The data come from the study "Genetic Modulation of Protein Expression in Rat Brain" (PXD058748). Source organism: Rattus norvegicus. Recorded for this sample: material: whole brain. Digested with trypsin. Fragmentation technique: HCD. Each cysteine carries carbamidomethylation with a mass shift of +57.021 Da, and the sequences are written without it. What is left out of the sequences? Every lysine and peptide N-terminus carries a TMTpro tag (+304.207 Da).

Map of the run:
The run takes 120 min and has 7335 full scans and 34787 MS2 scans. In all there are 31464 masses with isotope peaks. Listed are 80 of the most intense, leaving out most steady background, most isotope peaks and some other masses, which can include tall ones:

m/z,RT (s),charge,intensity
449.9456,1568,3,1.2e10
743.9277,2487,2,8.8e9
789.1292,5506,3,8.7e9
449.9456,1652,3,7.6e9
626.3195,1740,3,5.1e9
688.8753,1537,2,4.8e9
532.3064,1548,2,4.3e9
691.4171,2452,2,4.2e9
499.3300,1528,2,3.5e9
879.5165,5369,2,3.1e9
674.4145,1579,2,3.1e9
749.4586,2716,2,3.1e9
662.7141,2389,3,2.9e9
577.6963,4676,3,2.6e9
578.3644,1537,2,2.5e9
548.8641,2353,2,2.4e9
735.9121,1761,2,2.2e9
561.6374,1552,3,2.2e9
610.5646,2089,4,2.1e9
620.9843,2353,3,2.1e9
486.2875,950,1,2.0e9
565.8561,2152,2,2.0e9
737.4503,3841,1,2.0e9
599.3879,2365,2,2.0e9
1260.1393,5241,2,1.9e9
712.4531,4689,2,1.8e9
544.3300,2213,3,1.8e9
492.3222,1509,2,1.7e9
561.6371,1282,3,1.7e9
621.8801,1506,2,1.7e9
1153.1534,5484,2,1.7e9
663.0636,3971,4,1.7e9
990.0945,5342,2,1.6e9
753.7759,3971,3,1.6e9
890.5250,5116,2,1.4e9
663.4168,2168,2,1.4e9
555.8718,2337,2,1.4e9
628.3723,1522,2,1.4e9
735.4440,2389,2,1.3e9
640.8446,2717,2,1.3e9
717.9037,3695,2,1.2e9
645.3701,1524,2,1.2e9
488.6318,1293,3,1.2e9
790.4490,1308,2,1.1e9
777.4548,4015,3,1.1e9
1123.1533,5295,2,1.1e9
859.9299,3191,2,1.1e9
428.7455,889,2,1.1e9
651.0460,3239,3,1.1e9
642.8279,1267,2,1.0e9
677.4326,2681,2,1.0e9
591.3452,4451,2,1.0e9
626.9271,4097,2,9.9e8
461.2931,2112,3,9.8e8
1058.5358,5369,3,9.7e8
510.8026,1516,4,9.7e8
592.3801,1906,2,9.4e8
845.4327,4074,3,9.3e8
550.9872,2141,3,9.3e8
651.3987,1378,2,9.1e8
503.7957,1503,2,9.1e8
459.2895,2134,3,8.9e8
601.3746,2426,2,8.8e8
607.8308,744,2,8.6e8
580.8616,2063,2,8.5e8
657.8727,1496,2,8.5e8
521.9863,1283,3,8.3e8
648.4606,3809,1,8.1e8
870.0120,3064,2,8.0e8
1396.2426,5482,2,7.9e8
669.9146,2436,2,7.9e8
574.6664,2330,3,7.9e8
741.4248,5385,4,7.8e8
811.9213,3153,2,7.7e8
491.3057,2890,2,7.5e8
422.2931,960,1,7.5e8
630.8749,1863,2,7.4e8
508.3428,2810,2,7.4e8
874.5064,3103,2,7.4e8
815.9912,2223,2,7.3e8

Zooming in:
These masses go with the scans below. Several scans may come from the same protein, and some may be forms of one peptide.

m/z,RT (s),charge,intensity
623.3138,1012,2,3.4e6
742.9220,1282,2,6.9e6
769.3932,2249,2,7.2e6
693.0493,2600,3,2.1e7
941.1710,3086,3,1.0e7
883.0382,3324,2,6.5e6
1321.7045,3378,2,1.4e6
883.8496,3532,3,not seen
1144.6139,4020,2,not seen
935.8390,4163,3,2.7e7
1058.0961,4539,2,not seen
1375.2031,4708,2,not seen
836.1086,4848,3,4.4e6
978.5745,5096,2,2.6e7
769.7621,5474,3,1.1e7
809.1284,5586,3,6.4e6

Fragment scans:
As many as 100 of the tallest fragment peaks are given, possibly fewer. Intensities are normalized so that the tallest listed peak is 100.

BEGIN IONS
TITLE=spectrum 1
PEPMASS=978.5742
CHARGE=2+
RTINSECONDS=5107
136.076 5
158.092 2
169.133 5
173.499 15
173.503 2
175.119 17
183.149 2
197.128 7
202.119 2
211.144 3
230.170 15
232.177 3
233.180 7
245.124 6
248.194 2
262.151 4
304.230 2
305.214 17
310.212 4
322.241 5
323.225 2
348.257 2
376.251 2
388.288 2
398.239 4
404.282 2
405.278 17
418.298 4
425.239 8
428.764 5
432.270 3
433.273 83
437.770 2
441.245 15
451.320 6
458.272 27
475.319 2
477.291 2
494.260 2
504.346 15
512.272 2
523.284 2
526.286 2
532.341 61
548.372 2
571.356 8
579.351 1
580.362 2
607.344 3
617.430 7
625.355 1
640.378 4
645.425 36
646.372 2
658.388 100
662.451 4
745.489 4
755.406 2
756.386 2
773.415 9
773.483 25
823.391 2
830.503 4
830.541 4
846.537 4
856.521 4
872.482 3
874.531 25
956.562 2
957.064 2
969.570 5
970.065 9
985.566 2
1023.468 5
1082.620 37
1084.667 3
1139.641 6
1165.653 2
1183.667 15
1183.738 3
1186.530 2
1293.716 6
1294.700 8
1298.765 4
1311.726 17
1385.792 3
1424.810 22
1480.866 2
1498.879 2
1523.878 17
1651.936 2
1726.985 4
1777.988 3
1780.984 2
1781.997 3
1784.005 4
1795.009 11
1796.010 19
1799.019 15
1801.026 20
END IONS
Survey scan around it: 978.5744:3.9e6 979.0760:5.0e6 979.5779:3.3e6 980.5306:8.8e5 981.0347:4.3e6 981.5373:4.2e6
Best hit: QVIQTPLVDSLPVSR
Match probability: 0.99
Source protein: SET binding factor 1 (Sbf1, M0RAP5)
Peak identities:
175.119: y1
262.151: y2
458.272: y4
571.356: y5
658.388: y6
773.415: y7
872.482: y8
985.566: y9
1082.620: y10
1183.667: y11
1311.726: y12
1424.810: y13
1523.878: y14
433.273: b1
532.341: b2
645.425: b3
773.483: b4
874.531: b5
1084.667: b7
1183.738: b8
1298.765: b9
1385.792: b10
1498.879: b11
158.092: y1-NH3
245.124: y2-NH3
441.245: y4-NH3
640.378: y6-H2O
755.406: y7-H2O
756.386: y7-NH3
1165.653: y11-H2O
1293.716: y12-H2O
1294.700: y12-NH3
856.521: b5-H2O
1480.866: b11-H2O
405.278: a1
504.346: a2
617.430: a3
745.489: a4
846.537: a5
969.570: p-H2O²⁺
970.065: p-NH3²⁺
169.133: int PV-CO
183.149: int PL-CO
197.128: int PV
211.144: int PL
310.212: int PLV
425.239: int PLVD
512.272: int PLVDS
625.355: int PLVDSL
305.214: tag ion

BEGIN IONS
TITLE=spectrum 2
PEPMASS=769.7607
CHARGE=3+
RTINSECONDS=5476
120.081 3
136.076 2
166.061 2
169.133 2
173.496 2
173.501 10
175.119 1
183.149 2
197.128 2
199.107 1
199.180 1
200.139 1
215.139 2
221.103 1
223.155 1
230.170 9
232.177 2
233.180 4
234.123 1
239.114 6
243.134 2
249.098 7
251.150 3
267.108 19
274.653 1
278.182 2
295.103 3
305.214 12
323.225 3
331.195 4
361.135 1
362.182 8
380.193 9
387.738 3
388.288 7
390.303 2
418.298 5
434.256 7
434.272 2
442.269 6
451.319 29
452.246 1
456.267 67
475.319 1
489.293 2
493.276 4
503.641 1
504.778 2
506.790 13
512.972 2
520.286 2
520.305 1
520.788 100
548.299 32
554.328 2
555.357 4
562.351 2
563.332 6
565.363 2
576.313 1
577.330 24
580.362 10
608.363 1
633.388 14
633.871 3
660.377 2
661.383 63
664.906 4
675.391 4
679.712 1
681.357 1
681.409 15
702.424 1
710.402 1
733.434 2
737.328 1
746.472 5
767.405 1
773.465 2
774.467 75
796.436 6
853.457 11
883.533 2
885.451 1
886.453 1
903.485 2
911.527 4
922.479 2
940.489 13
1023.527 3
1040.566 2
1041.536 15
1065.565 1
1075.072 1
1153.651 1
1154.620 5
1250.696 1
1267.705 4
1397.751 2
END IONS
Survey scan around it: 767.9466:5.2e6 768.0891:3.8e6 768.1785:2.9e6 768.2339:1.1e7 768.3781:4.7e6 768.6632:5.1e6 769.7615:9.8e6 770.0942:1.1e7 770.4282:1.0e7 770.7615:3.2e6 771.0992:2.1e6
Best hit: ENIIHELLTSGDTEK
Match probability: 0.99
Source protein: FAST kinase domain-containing protein 2, mitochondrial (Fastkd2, Q5M7V7)
Peak identities:
451.319: y1
580.362: y2
681.409: y3
796.436: y4
853.457: y5
940.489: y6
1041.536: y7
1154.620: y8
1267.705: y9
767.405: y11²⁺
434.256: b1
548.299: b2
661.383: b3
774.467: b4
911.527: b5
456.267: b5²⁺
1040.566: b6
520.788: b6²⁺
1153.651: b7
577.330: b7²⁺
633.871: b8²⁺
562.351: y2-H2O
563.332: y2-NH3
922.479: y6-H2O
675.391: b9-H2O²⁺
520.305: a2
633.388: a3
746.472: a4
883.533: a5
197.128: int LT-H2O
215.139: int LT
223.155: int IH-CO
239.114: int HE-CO
243.134: int EL
249.098: int HE-H2O
251.150: int IH
267.108: int HE
361.135: int TSGD
362.182: int IHE-H2O
380.193: int IHE
493.276: int IIHE
305.214: tag ion

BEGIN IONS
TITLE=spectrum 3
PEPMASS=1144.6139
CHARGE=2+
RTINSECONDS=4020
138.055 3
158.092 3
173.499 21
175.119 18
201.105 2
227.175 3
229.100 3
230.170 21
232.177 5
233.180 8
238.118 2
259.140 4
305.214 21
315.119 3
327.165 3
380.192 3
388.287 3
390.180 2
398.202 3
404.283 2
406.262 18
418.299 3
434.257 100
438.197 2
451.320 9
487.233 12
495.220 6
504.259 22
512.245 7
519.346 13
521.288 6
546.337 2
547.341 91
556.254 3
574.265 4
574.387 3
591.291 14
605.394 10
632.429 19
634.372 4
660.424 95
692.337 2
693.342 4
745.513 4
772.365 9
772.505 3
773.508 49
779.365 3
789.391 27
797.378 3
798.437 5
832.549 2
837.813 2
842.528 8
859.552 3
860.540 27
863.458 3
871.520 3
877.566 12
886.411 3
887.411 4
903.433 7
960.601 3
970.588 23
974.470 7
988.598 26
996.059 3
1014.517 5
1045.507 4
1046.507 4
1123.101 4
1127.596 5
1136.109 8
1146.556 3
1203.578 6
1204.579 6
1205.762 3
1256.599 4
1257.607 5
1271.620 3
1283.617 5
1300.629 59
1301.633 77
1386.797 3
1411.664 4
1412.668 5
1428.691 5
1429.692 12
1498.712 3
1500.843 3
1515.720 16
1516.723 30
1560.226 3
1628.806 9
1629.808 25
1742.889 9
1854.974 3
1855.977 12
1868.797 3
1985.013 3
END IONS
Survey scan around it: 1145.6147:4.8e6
Best hit: ELLLSQPGTAANPTSPMTR
Match probability: 0.99
Source protein: Synaptosomal-associated protein 47 (Snap47, Q6P6S0)
Peak identities:
175.119: y1
504.259: y4
591.291: y5
692.337: y6
789.391: y7
903.433: y8
974.470: y9
1045.507: y10
1146.556: y11
1203.578: y12
1300.629: y13
1428.691: y14
1515.720: y15
1628.806: y16
1854.974: y18
434.257: b1
547.341: b2
660.424: b3
773.508: b4
860.540: b5
988.598: b6
158.092: y1-NH3
259.140: y2-NH3
390.180: y3-NH3
487.233: y4-NH3
574.265: y5-NH3
772.365: y7-NH3
886.411: y8-NH3
1411.664: y14-NH3
842.528: b5-H2O
970.588: b6-H2O
406.262: a1
519.346: a2
632.429: a3
745.513: a4
832.549: a5
960.601: a6
1136.109: p-NH3²⁺
201.105: int PM-CO
227.175: int LL
229.100: int PM
327.165: int PGTA
398.202: int PGTAA
512.245: int PGTAAN
305.214: tag ion
1046.507: y10 isotope
1204.579: y12 isotope
1301.633: y13 isotope
1412.668: y14-NH3 isotope

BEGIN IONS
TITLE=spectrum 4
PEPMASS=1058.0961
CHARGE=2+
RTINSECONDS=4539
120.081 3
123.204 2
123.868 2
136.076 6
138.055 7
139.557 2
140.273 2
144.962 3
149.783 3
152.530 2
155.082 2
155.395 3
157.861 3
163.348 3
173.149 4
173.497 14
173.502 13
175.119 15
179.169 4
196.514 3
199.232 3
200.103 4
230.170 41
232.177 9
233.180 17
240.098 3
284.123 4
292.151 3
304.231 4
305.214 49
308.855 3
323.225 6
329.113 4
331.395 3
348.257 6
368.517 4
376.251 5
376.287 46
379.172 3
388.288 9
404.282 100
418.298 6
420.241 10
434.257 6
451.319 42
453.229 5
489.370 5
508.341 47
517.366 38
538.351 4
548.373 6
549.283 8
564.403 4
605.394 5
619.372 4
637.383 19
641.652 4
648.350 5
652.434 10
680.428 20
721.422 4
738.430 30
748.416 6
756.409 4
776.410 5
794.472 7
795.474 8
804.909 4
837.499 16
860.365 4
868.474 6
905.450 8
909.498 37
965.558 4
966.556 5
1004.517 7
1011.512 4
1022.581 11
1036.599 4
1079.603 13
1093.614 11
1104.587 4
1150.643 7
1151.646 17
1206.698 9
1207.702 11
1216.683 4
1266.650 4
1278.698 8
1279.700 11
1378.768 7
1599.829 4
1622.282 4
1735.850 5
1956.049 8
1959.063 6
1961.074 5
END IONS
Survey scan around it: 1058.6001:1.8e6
Best hit: VLYNDLGAQVTEGK
Match probability: 0.99
Source protein: Utrophin (Utrn, G3V7L1)
Peak identities:
451.319: y1
508.341: y2
637.383: y3
738.430: y4
837.499: y5
965.558: y6
1036.599: y7
1093.614: y8
1206.698: y9
404.282: b1
517.366: b2
680.428: b3
794.472: b4
909.498: b5
1022.581: b6
1079.603: b7
1150.643: b8
1278.698: b9
619.372: y3-H2O
376.287: a1
489.370: a2
652.434: a3
200.103: int AQ
136.076: immonium Y
305.214: tag ion
966.556: y6 isotope
1207.702: y9 isotope
1279.700: b9 isotope

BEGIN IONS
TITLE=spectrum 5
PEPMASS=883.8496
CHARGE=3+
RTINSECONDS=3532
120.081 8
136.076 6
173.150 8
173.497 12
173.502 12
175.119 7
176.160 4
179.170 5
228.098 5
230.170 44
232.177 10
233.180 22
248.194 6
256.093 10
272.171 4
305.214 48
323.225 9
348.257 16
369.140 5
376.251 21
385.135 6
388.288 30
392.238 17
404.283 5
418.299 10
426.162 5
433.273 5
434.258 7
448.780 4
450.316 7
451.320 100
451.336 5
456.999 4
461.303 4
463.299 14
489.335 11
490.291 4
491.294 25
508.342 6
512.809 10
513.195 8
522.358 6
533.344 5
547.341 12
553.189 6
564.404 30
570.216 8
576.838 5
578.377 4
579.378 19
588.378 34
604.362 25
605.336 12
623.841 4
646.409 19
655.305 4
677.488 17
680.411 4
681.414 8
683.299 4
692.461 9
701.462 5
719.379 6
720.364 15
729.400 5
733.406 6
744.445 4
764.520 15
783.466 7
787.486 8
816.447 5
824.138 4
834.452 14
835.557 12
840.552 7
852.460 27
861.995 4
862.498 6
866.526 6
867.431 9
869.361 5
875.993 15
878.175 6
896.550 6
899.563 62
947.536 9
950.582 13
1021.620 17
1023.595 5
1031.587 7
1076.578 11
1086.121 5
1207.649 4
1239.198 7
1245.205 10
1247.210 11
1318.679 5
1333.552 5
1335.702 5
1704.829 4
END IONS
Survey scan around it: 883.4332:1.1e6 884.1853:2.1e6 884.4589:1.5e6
Best hit: ALDETLENQKPTLHK
Match probability: 0.99
Source protein: Utrophin (Utrn, G3V7L1)
Peak identities:
451.320: y1
588.378: y2
701.462: y3
899.563: y5
787.486: y8²⁺
1023.595: y12²⁺
376.251: b1
489.335: b2
604.362: b3
733.406: b4
834.452: b5
947.536: b6
1076.578: b7
1318.679: b9
875.993: b10²⁺
1031.587: b13²⁺
816.447: b5-H2O
348.257: a1
878.175: p-NH3³⁺
305.214: tag ion

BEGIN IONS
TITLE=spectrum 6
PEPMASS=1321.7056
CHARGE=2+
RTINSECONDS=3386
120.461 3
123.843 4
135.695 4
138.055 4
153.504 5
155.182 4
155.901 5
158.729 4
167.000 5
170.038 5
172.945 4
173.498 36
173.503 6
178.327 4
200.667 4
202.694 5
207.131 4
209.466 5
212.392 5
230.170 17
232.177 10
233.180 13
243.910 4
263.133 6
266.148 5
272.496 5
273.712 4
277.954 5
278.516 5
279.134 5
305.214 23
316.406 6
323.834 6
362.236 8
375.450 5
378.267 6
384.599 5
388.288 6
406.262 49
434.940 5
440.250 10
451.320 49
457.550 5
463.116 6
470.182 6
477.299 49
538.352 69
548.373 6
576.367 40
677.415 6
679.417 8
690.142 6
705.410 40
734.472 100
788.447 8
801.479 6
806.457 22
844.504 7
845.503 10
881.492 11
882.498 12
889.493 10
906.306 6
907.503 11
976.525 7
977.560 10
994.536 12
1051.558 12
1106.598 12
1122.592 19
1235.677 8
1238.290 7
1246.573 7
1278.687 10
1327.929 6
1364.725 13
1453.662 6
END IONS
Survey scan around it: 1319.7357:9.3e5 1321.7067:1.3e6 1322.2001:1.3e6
Best hit: TAVETTSGALEATENEPVSK
Match probability: 0.99
Source protein: Zinc finger protein 638 (Zfp638, A0ABK0LYF2)
Peak identities:
451.320: y1
538.352: y2
734.472: y4
977.560: y6
1106.598: y7
1278.687: y9
406.262: b1
477.299: b2
576.367: b3
705.410: b4
806.457: b5
907.503: b6
994.536: b7
1051.558: b8
1122.592: b9
1235.677: b10
1364.725: b11
845.503: y5-H2O
788.447: b5-H2O
889.493: b6-H2O
976.525: b7-H2O
378.267: a1
548.373: a3
677.415: a4
305.214: tag ion

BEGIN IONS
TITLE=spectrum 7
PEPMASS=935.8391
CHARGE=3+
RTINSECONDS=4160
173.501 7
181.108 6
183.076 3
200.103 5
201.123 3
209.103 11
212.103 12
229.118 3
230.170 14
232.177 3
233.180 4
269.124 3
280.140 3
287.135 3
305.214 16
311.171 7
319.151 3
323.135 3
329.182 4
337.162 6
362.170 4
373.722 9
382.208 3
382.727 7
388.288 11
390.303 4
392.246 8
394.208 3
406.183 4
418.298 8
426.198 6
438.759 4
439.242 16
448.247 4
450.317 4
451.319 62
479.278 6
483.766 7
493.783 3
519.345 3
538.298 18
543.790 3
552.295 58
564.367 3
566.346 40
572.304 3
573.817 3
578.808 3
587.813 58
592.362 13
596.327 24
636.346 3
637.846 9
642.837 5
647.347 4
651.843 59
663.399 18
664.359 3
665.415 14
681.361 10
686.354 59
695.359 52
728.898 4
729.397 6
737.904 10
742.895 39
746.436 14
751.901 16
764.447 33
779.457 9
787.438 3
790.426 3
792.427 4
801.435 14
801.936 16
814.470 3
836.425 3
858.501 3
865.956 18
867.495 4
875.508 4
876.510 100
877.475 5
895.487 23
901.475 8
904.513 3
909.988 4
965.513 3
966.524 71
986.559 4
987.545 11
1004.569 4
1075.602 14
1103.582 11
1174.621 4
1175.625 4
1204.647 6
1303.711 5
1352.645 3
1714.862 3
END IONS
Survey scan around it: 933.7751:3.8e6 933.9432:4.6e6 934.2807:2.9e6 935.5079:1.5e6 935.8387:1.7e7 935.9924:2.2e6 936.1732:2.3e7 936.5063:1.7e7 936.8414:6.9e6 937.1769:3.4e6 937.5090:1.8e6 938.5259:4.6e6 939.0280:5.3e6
Best hit: SSLATMAHAQSLVEAQPNVDK
Match probability: 0.99
Source protein: 2-oxoglutarate dehydrogenase complex component E1 (Ogdh, Q5XI78)
Peak identities:
451.319: y1
566.346: y2
665.415: y3
779.457: y4
876.510: y5
438.759: y5²⁺
1004.569: y6
1075.602: y7
1204.647: y8
1303.711: y9
392.246: b1
479.278: b2
592.362: b3
663.399: b4
764.447: b5
895.487: b6
966.524: b7
1103.582: b8
552.295: b8²⁺
1174.621: b9
587.813: b9²⁺
651.843: b10²⁺
695.359: b11²⁺
751.901: b12²⁺
801.435: b13²⁺
865.956: b14²⁺
901.475: b15²⁺
965.513: b16²⁺
858.501: y5-H2O
986.559: y6-H2O
987.545: y6-NH3
493.783: y6-H2O²⁺
746.436: b5-H2O
877.475: b6-H2O
578.808: b9-H2O²⁺
642.837: b10-H2O²⁺
686.354: b11-H2O²⁺
742.895: b12-H2O²⁺
792.427: b13-H2O²⁺
564.367: a3
867.495: a6
181.108: int AH-CO
200.103: int AQ
201.123: int SL
209.103: int AH
212.103: int PN
229.118: int VE
269.124: int AQS-H2O
280.140: int AHA
287.135: int AQS
311.171: int PNV
329.182: int QSL
337.162: int HAQ
426.198: int EAQP
305.214: tag ion
801.936: b13²⁺ isotope
1175.625: b9 isotope

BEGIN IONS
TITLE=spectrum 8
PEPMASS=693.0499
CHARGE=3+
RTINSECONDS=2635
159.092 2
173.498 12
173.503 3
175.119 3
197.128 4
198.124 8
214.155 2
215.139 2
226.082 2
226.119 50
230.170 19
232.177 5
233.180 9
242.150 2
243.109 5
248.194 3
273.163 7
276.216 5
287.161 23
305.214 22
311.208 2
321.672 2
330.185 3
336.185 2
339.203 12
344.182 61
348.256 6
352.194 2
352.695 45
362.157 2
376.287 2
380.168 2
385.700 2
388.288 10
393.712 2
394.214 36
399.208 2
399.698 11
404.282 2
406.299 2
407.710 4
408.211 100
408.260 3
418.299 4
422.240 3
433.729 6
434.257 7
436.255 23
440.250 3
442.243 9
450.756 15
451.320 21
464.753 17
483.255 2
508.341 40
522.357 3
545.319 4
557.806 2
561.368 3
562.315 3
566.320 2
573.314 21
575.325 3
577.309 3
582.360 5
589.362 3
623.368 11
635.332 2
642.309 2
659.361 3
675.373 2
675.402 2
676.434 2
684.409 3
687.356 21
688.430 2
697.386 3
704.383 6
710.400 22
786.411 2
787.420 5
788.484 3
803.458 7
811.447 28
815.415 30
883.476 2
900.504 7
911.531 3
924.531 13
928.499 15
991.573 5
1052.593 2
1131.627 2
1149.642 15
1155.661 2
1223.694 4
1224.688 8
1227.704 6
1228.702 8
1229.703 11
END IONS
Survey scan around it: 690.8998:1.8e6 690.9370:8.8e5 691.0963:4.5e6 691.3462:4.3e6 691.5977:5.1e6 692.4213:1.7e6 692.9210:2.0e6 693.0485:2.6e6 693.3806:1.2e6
Best hit: MHNQIPQITSDGK
Match probability: 0.99
Source protein: ATP-dependent RNA helicase DDX1 (Ddx1, Q641Y8)
Peak identities:
451.320: y1
508.341: y2
623.368: y3
710.400: y4
811.447: y5
924.531: y6
1052.593: y7
1149.642: y8
575.325: y8²⁺
436.255: b1
573.314: b2
287.161: b2²⁺
687.356: b3
344.182: b3²⁺
815.415: b4
408.211: b4²⁺
928.499: b5
464.753: b5²⁺
577.309: b7²⁺
1131.627: y8-H2O
566.320: y8-H2O²⁺
399.208: b4-H2O²⁺
399.698: b4-NH3²⁺
675.373: b9-H2O²⁺
408.260: a1
545.319: a2
659.361: a3
787.420: a4
900.504: a5
197.128: int IT-H2O
198.124: int PQ-CO
214.155: int QI-CO
215.139: int IT
226.119: int PQ
242.150: int QI
243.109: int NQ
339.203: int QIP
380.168: int HNQ
440.250: int PQIT
642.309: int PQITSD
305.214: tag ion

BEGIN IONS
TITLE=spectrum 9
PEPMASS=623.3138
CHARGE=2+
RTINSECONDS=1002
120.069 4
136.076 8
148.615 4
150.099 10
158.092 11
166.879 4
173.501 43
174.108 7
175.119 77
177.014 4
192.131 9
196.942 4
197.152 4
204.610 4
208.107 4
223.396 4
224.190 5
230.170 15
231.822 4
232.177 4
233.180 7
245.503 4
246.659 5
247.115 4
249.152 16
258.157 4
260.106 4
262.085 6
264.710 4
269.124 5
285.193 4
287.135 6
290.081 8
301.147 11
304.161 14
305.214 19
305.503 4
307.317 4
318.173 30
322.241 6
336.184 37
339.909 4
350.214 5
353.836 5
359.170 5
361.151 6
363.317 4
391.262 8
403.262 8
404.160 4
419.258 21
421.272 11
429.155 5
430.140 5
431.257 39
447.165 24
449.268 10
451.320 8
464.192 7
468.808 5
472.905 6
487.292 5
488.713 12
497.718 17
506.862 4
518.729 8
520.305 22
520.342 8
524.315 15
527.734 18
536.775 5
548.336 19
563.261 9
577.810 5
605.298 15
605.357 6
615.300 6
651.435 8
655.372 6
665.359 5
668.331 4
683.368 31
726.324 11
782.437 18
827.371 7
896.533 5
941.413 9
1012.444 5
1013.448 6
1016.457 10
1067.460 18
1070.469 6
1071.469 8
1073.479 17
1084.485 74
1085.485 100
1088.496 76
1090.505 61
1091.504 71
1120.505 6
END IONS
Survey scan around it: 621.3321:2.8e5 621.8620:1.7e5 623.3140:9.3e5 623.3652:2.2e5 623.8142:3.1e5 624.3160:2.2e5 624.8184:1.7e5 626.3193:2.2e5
Best hit: NTYVCER
Match probability: 0.99
Source protein: Serine/threonine-protein kinase MARK1 (Mark1, O08678)
Peak identities:
175.119: y1
304.161: y2
464.192: y3
563.261: y4
726.324: y5
827.371: y6
419.258: b1
520.305: b2
683.368: b3
782.437: b4
158.092: y1-NH3
287.135: y2-NH3
447.165: y3-NH3
665.359: b3-H2O
391.262: a1
655.372: a3
136.076: immonium Y
305.214: tag ion

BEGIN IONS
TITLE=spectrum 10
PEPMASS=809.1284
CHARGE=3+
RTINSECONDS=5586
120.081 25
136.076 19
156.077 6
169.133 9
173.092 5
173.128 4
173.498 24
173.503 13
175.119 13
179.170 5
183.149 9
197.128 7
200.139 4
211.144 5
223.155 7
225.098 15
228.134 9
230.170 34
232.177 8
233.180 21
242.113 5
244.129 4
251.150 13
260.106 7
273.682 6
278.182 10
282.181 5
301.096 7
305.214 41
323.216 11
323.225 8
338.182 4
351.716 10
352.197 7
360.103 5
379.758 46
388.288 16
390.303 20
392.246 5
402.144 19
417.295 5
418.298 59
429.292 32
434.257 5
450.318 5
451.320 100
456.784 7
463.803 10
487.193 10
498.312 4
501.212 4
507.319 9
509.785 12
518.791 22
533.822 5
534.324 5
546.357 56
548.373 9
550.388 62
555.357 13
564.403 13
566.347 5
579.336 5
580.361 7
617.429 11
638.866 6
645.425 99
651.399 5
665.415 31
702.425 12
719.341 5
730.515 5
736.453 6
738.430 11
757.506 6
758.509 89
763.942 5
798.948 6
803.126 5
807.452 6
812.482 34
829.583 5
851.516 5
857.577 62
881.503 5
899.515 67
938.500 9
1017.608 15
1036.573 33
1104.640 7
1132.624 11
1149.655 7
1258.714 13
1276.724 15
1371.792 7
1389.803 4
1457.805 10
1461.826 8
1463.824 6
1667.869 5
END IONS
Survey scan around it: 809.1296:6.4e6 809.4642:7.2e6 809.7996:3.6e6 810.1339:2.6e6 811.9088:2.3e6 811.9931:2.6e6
Best hit: LQVIVCSATLHSFDVK
Match probability: 0.99
Source protein: ATP-dependent RNA helicase DDX1 (Ddx1, Q641Y8)
Peak identities:
451.320: y1
550.388: y2
665.415: y3
812.482: y4
899.515: y5
1036.573: y6
518.791: y6²⁺
1149.655: y7
1667.869: y12
418.298: b1
546.357: b2
645.425: b3
758.509: b4
857.577: b5
1017.608: b6
1104.640: b7
1276.724: b9
1389.803: b10
763.942: b11²⁺
807.452: b12²⁺
938.500: b14²⁺
881.503: y5-H2O
509.785: y6-H2O²⁺
1132.624: y7-NH3
1258.714: b9-H2O
1371.792: b10-H2O
390.303: a1
617.429: a3
730.515: a4
829.583: a5
803.126: p-H2O³⁺
173.092: int AT
200.139: int QV-CO
223.155: int LH-CO
225.098: int HS
228.134: int QV
251.150: int LH
260.106: int VC
338.182: int LHS
352.197: int TLH
487.193: int HSFD
120.081: immonium F
305.214: tag ion

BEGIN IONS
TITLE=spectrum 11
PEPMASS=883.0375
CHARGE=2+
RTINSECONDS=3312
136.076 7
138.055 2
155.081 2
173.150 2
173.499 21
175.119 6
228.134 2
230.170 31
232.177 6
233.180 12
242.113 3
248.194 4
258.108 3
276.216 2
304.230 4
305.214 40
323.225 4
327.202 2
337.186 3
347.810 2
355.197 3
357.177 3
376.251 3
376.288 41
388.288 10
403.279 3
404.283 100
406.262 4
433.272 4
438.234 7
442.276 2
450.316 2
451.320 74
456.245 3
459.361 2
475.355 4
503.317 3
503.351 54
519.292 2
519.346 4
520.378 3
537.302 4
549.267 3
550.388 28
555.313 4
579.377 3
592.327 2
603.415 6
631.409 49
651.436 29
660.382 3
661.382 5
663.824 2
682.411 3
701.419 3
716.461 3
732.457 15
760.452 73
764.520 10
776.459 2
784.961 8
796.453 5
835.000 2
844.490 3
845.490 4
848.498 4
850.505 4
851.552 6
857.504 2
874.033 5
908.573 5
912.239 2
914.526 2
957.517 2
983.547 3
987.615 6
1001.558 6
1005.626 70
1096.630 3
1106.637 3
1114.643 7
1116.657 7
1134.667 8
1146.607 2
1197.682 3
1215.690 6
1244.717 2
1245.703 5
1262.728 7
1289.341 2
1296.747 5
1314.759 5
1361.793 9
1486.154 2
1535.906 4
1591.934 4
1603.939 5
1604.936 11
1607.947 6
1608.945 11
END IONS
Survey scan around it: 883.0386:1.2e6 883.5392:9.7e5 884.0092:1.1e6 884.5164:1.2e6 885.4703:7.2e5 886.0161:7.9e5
Best hit: VVQEPGSLTVK
Match probability: 0.99
Source protein: FAST kinase domain-containing protein 2, mitochondrial (Fastkd2, Q5M7V7)
Peak identities:
451.320: y1
550.388: y2
651.436: y3
764.520: y4
851.552: y5
908.573: y6
1005.626: y7
503.317: y7²⁺
1134.667: y8
1262.728: y9
1361.793: y10
404.283: b1
503.351: b2
631.409: b3
760.452: b4
857.504: b5
914.526: b6
1001.558: b7
1114.643: b8
1215.690: b9
1314.759: b10
987.615: y7-H2O
1116.657: y8-H2O
1244.717: y9-H2O
1245.703: y9-NH3
983.547: b7-H2O
1096.630: b8-H2O
1197.682: b9-H2O
1296.747: b10-H2O
376.288: a1
475.355: a2
603.415: a3
732.457: a4
874.033: p-H2O²⁺
155.081: int PG
228.134: int VQ
242.113: int PGS
258.108: int QE
355.197: int PGSL
357.177: int VQE
456.245: int PGSLT
555.313: int PGSLTV
305.214: tag ion

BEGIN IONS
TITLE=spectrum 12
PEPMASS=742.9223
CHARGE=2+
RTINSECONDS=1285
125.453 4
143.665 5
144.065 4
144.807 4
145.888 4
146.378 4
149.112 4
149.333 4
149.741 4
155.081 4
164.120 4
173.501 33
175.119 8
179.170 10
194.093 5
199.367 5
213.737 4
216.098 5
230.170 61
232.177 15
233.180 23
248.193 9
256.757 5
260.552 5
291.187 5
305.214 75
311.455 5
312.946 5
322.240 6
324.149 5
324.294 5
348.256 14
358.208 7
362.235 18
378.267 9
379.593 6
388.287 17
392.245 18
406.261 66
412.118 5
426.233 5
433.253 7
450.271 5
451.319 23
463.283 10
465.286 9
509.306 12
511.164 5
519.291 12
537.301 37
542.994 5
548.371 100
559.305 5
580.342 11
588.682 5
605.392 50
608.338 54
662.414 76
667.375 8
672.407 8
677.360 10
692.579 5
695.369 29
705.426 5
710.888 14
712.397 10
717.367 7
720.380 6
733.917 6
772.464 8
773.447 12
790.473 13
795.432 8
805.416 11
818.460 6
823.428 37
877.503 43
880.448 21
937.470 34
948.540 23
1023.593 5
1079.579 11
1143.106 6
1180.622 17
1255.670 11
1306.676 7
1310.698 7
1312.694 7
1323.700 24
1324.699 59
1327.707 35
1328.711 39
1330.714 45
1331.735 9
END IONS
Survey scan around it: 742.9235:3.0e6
Best hit: TMASQGGPK
Match probability: 0.99
Source protein: Conserved oligomeric Golgi complex subunit 3 (Cog3, A0ABK0LEZ8)
Peak identities:
451.319: y1
548.371: y2
605.392: y3
662.414: y4
790.473: y5
877.503: y6
948.540: y7
1079.579: y8
406.261: b1
537.301: b2
608.338: b3
695.369: b4
823.428: b5
880.448: b6
937.470: b7
773.447: y5-NH3
519.291: b2-H2O
677.360: b4-H2O
805.416: b5-H2O
378.267: a1
509.306: a2
580.342: a3
667.375: a4
795.432: a5
733.917: p-H2O²⁺
155.081: int GP
216.098: int SQ
305.214: tag ion

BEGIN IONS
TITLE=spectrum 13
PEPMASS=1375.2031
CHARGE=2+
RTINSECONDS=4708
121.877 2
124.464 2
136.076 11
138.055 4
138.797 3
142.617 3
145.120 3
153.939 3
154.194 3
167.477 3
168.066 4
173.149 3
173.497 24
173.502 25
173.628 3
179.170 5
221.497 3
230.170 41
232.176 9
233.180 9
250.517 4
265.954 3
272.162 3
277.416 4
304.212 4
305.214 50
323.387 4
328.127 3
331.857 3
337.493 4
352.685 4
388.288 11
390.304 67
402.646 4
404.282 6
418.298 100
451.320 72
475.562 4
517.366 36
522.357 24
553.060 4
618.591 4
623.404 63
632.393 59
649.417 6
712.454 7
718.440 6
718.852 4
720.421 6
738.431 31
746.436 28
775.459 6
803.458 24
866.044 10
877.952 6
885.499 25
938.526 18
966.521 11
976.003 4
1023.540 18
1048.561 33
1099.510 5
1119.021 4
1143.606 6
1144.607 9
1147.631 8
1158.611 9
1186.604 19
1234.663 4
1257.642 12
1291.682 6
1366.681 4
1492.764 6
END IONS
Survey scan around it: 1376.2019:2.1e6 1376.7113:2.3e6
Best hit: IVDNGYGYASNGSVYFDTAK
Match probability: 0.99
Source protein: Cysteine--tRNA ligase, cytoplasmic (Cars1, A6HYC6)
Peak identities:
451.320: y1
522.357: y2
623.404: y3
738.431: y4
885.499: y5
1048.561: y6
1147.631: y7
1234.663: y8
1291.682: y9
1492.764: y11
418.298: b1
517.366: b2
632.393: b3
746.436: b4
803.458: b5
966.521: b6
1023.540: b7
1186.604: b8
1257.642: b9
720.421: y4-H2O
390.304: a1
718.440: a4
775.459: a5
938.526: a6
1158.611: a8
1366.681: p-NH3²⁺
136.076: immonium Y
305.214: tag ion

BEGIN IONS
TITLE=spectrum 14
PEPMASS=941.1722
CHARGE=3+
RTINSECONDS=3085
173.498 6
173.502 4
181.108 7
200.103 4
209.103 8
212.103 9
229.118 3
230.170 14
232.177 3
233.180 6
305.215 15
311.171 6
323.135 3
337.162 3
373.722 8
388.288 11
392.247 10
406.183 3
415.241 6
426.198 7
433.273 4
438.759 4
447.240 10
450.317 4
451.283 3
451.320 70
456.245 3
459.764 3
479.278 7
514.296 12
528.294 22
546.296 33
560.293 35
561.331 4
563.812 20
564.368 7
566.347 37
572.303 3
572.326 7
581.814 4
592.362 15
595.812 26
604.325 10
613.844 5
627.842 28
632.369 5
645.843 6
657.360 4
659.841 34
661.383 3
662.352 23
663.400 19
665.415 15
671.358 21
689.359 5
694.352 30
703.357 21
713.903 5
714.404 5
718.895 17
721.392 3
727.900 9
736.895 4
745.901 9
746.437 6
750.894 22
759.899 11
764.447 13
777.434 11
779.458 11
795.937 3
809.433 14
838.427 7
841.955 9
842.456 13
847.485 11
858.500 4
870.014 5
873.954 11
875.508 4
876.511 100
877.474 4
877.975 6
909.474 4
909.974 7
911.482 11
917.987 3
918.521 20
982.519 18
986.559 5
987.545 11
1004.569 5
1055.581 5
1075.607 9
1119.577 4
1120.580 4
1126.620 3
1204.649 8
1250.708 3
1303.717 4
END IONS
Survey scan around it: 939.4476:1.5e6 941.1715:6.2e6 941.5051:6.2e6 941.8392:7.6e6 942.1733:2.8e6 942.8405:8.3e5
Compared with scan 7, this peptide measures about 16.00 Da heavier. Recurring here: scan 7's y3, y4, y5, y5²⁺, y6, y7, y8 and y9. Moved by the same mass, divided by the ion's charge: that scan's b6 to 911.482, b7 to 982.519, b8 to 1119.577, b8²⁺ to 560.293, b9²⁺ to 595.812.
Best hit: SSLATM(+15.99)AHAQSLVEAQPNVDK
Match probability: 0.99
Source protein: 2-oxoglutarate dehydrogenase complex component E1 (Ogdh, Q5XI78)
Peak identities:
451.320: y1
566.347: y2
665.415: y3
779.458: y4
876.511: y5
438.759: y5²⁺
1004.569: y6
1075.607: y7
1204.649: y8
1303.717: y9
392.247: b1
479.278: b2
592.362: b3
663.400: b4
764.447: b5
911.482: b6
982.519: b7
1119.577: b8
560.293: b8²⁺
595.812: b9²⁺
659.841: b10²⁺
703.357: b11²⁺
759.899: b12²⁺
809.433: b13²⁺
873.954: b14²⁺
909.474: b15²⁺
858.500: y5-H2O
986.559: y6-H2O
987.545: y6-NH3
746.437: b5-H2O
847.485: b6-CH4SO
918.521: b7-CH4SO
1055.581: b8-CH4SO
1126.620: b9-CH4SO
694.352: b11-H2O²⁺
750.894: b12-H2O²⁺
451.283: a2
564.368: a3
181.108: int AH-CO
200.103: int AQ
209.103: int AH
212.103: int PN
229.118: int VE
311.171: int PNV
337.162: int HAQ
426.198: int EAQP
305.215: tag ion
909.974: b15²⁺ isotope
1120.580: b8 isotope

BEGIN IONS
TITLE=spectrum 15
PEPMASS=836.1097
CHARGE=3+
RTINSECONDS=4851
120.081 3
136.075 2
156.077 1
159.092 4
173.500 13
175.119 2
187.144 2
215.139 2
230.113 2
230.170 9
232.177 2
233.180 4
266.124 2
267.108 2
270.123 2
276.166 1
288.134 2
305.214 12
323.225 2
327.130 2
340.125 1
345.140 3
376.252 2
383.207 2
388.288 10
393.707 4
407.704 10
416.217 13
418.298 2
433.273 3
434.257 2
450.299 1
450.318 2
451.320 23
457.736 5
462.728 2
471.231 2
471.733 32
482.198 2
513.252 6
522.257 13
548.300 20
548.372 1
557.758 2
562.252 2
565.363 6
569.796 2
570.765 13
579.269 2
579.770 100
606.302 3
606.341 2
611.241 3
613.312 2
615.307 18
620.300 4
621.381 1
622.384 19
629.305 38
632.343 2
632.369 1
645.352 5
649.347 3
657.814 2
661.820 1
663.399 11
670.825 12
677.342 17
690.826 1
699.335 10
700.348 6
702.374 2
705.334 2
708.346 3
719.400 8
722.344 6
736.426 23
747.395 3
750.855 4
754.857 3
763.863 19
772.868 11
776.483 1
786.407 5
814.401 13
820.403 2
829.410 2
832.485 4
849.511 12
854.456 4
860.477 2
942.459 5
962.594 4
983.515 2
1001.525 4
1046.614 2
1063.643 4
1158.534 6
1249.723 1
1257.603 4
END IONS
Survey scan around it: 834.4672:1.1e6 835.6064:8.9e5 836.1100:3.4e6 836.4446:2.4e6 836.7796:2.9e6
Best hit: QDEHQTDVWTLLNGNK
Match probability: 0.99
Source protein: Selenoprotein P (Selenop, P25236)
Peak identities:
451.320: y1
565.363: y2
622.384: y3
736.426: y4
849.511: y5
962.594: y6
1063.643: y7
1249.723: y8
433.273: b1
548.300: b2
677.342: b3
814.401: b4
407.704: b4²⁺
942.459: b5
471.733: b5²⁺
522.257: b6²⁺
1158.534: b7
579.770: b7²⁺
1257.603: b8
629.305: b8²⁺
722.344: b9²⁺
772.868: b10²⁺
829.410: b11²⁺
719.400: y4-NH3
832.485: y5-NH3
1046.614: y7-NH3
462.728: b5-H2O²⁺
513.252: b6-H2O²⁺
570.765: b7-H2O²⁺
620.300: b8-H2O²⁺
763.863: b10-H2O²⁺
820.403: b11-H2O²⁺
649.347: a3
786.407: a4
187.144: int TL-CO
215.139: int TL
230.113: int QT
266.124: int HQ
267.108: int EH
270.123: int WT-H2O
288.134: int WT
327.130: int QTD-H2O
345.140: int QTD
482.198: int HQTD
159.092: immonium W
305.214: tag ion

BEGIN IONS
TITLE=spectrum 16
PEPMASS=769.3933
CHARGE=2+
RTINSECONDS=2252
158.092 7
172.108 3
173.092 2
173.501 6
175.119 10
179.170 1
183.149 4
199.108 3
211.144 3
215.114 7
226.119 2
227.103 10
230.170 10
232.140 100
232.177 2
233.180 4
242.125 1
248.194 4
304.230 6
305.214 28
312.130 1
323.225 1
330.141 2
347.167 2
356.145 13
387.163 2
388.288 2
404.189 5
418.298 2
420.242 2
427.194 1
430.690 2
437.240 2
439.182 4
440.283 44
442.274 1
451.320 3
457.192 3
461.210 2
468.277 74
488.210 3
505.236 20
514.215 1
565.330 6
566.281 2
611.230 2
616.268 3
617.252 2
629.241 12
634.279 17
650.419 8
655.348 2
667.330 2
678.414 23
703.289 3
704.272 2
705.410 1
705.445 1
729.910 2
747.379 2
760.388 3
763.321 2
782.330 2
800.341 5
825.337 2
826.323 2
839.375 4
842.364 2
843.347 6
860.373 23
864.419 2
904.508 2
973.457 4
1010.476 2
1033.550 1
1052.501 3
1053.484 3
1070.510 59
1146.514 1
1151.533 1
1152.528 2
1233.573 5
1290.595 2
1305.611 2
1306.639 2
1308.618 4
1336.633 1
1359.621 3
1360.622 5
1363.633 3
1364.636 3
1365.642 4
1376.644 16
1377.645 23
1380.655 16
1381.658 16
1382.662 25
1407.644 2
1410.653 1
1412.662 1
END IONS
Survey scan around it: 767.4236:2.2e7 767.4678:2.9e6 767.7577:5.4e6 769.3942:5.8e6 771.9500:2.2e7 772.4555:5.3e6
Best hit: YPLPEETGDGR
Match probability: 0.99
Source protein: Neuronal tyrosine-phosphorylated phosphoinositide-3-kinase adaptor 1 (Nyap1, D3ZDP7)
Peak identities:
175.119: y1
232.140: y2
347.167: y3
404.189: y4
505.236: y5
634.279: y6
763.321: y7
860.373: y8
430.690: y8²⁺
973.457: y9
1070.510: y10
468.277: b1
565.330: b2
678.414: b3
904.508: b5
1033.550: b6
1306.639: b9
158.092: y1-NH3
215.114: y2-NH3
330.141: y3-NH3
387.163: y4-NH3
488.210: y5-NH3
616.268: y6-H2O
617.252: y6-NH3
842.364: y8-H2O
843.347: y8-NH3
1052.501: y10-H2O
1053.484: y10-NH3
440.283: a1
650.419: a3
760.388: p-H2O²⁺
183.149: int PL-CO
199.108: int PE-CO
211.144: int PL
227.103: int PE
356.145: int PEE
437.240: int PLPE
457.192: int PEET
514.215: int PEETG
566.281: int PLPEE
629.241: int PEETGD
667.330: int PLPEET
305.214: tag ion

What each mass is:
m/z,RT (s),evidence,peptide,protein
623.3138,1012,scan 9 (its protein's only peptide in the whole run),NTYVCER,Mark1 (rests on one peptide)
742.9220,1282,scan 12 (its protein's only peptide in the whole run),TMASQGGPK,Cog3 (rests on one peptide)
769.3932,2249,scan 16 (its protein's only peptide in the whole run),YPLPEETGDGR,Nyap1 (rests on one peptide)
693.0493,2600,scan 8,MHNQIPQITSDGK,Ddx1
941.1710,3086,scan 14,SSLATM(+15.99)AHAQSLVEAQPNVDK,Ogdh
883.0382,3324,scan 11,VVQEPGSLTVK,Fastkd2
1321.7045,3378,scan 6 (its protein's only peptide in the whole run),TAVETTSGALEATENEPVSK,Zfp638 (rests on one peptide)
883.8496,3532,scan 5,ALDETLENQKPTLHK,Utrn
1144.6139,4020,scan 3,ELLLSQPGTAANPTSPMTR,Snap47
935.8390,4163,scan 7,SSLATMAHAQSLVEAQPNVDK,Ogdh
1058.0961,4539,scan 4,VLYNDLGAQVTEGK,Utrn
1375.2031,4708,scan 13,IVDNGYGYASNGSVYFDTAK,Cars1
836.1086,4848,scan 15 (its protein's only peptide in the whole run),QDEHQTDVWTLLNGNK,Selenop (rests on one peptide)
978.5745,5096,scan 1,QVIQTPLVDSLPVSR,Sbf1
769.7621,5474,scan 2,ENIIHELLTSGDTEK,Fastkd2
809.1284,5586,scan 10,LQVIVCSATLHSFDVK,Ddx1

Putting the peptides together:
- Scans 2 and 11: 2 peptides of FAST kinase domain-containing protein 2, mitochondrial (Fastkd2, Q5M7V7). These scans cover residues 420-430 and 497-511 of its 679 residues.
- Scans 4 and 5: 2 peptides of Utrophin (Utrn, G3V7L1). These scans cover residues 952-966 and 1523-1536 of its 3419 residues.
- Scans 8 and 10: 2 peptides of ATP-dependent RNA helicase DDX1 (Ddx1, Q641Y8). These scans cover residues 387-399 and 401-416 of its 740 residues.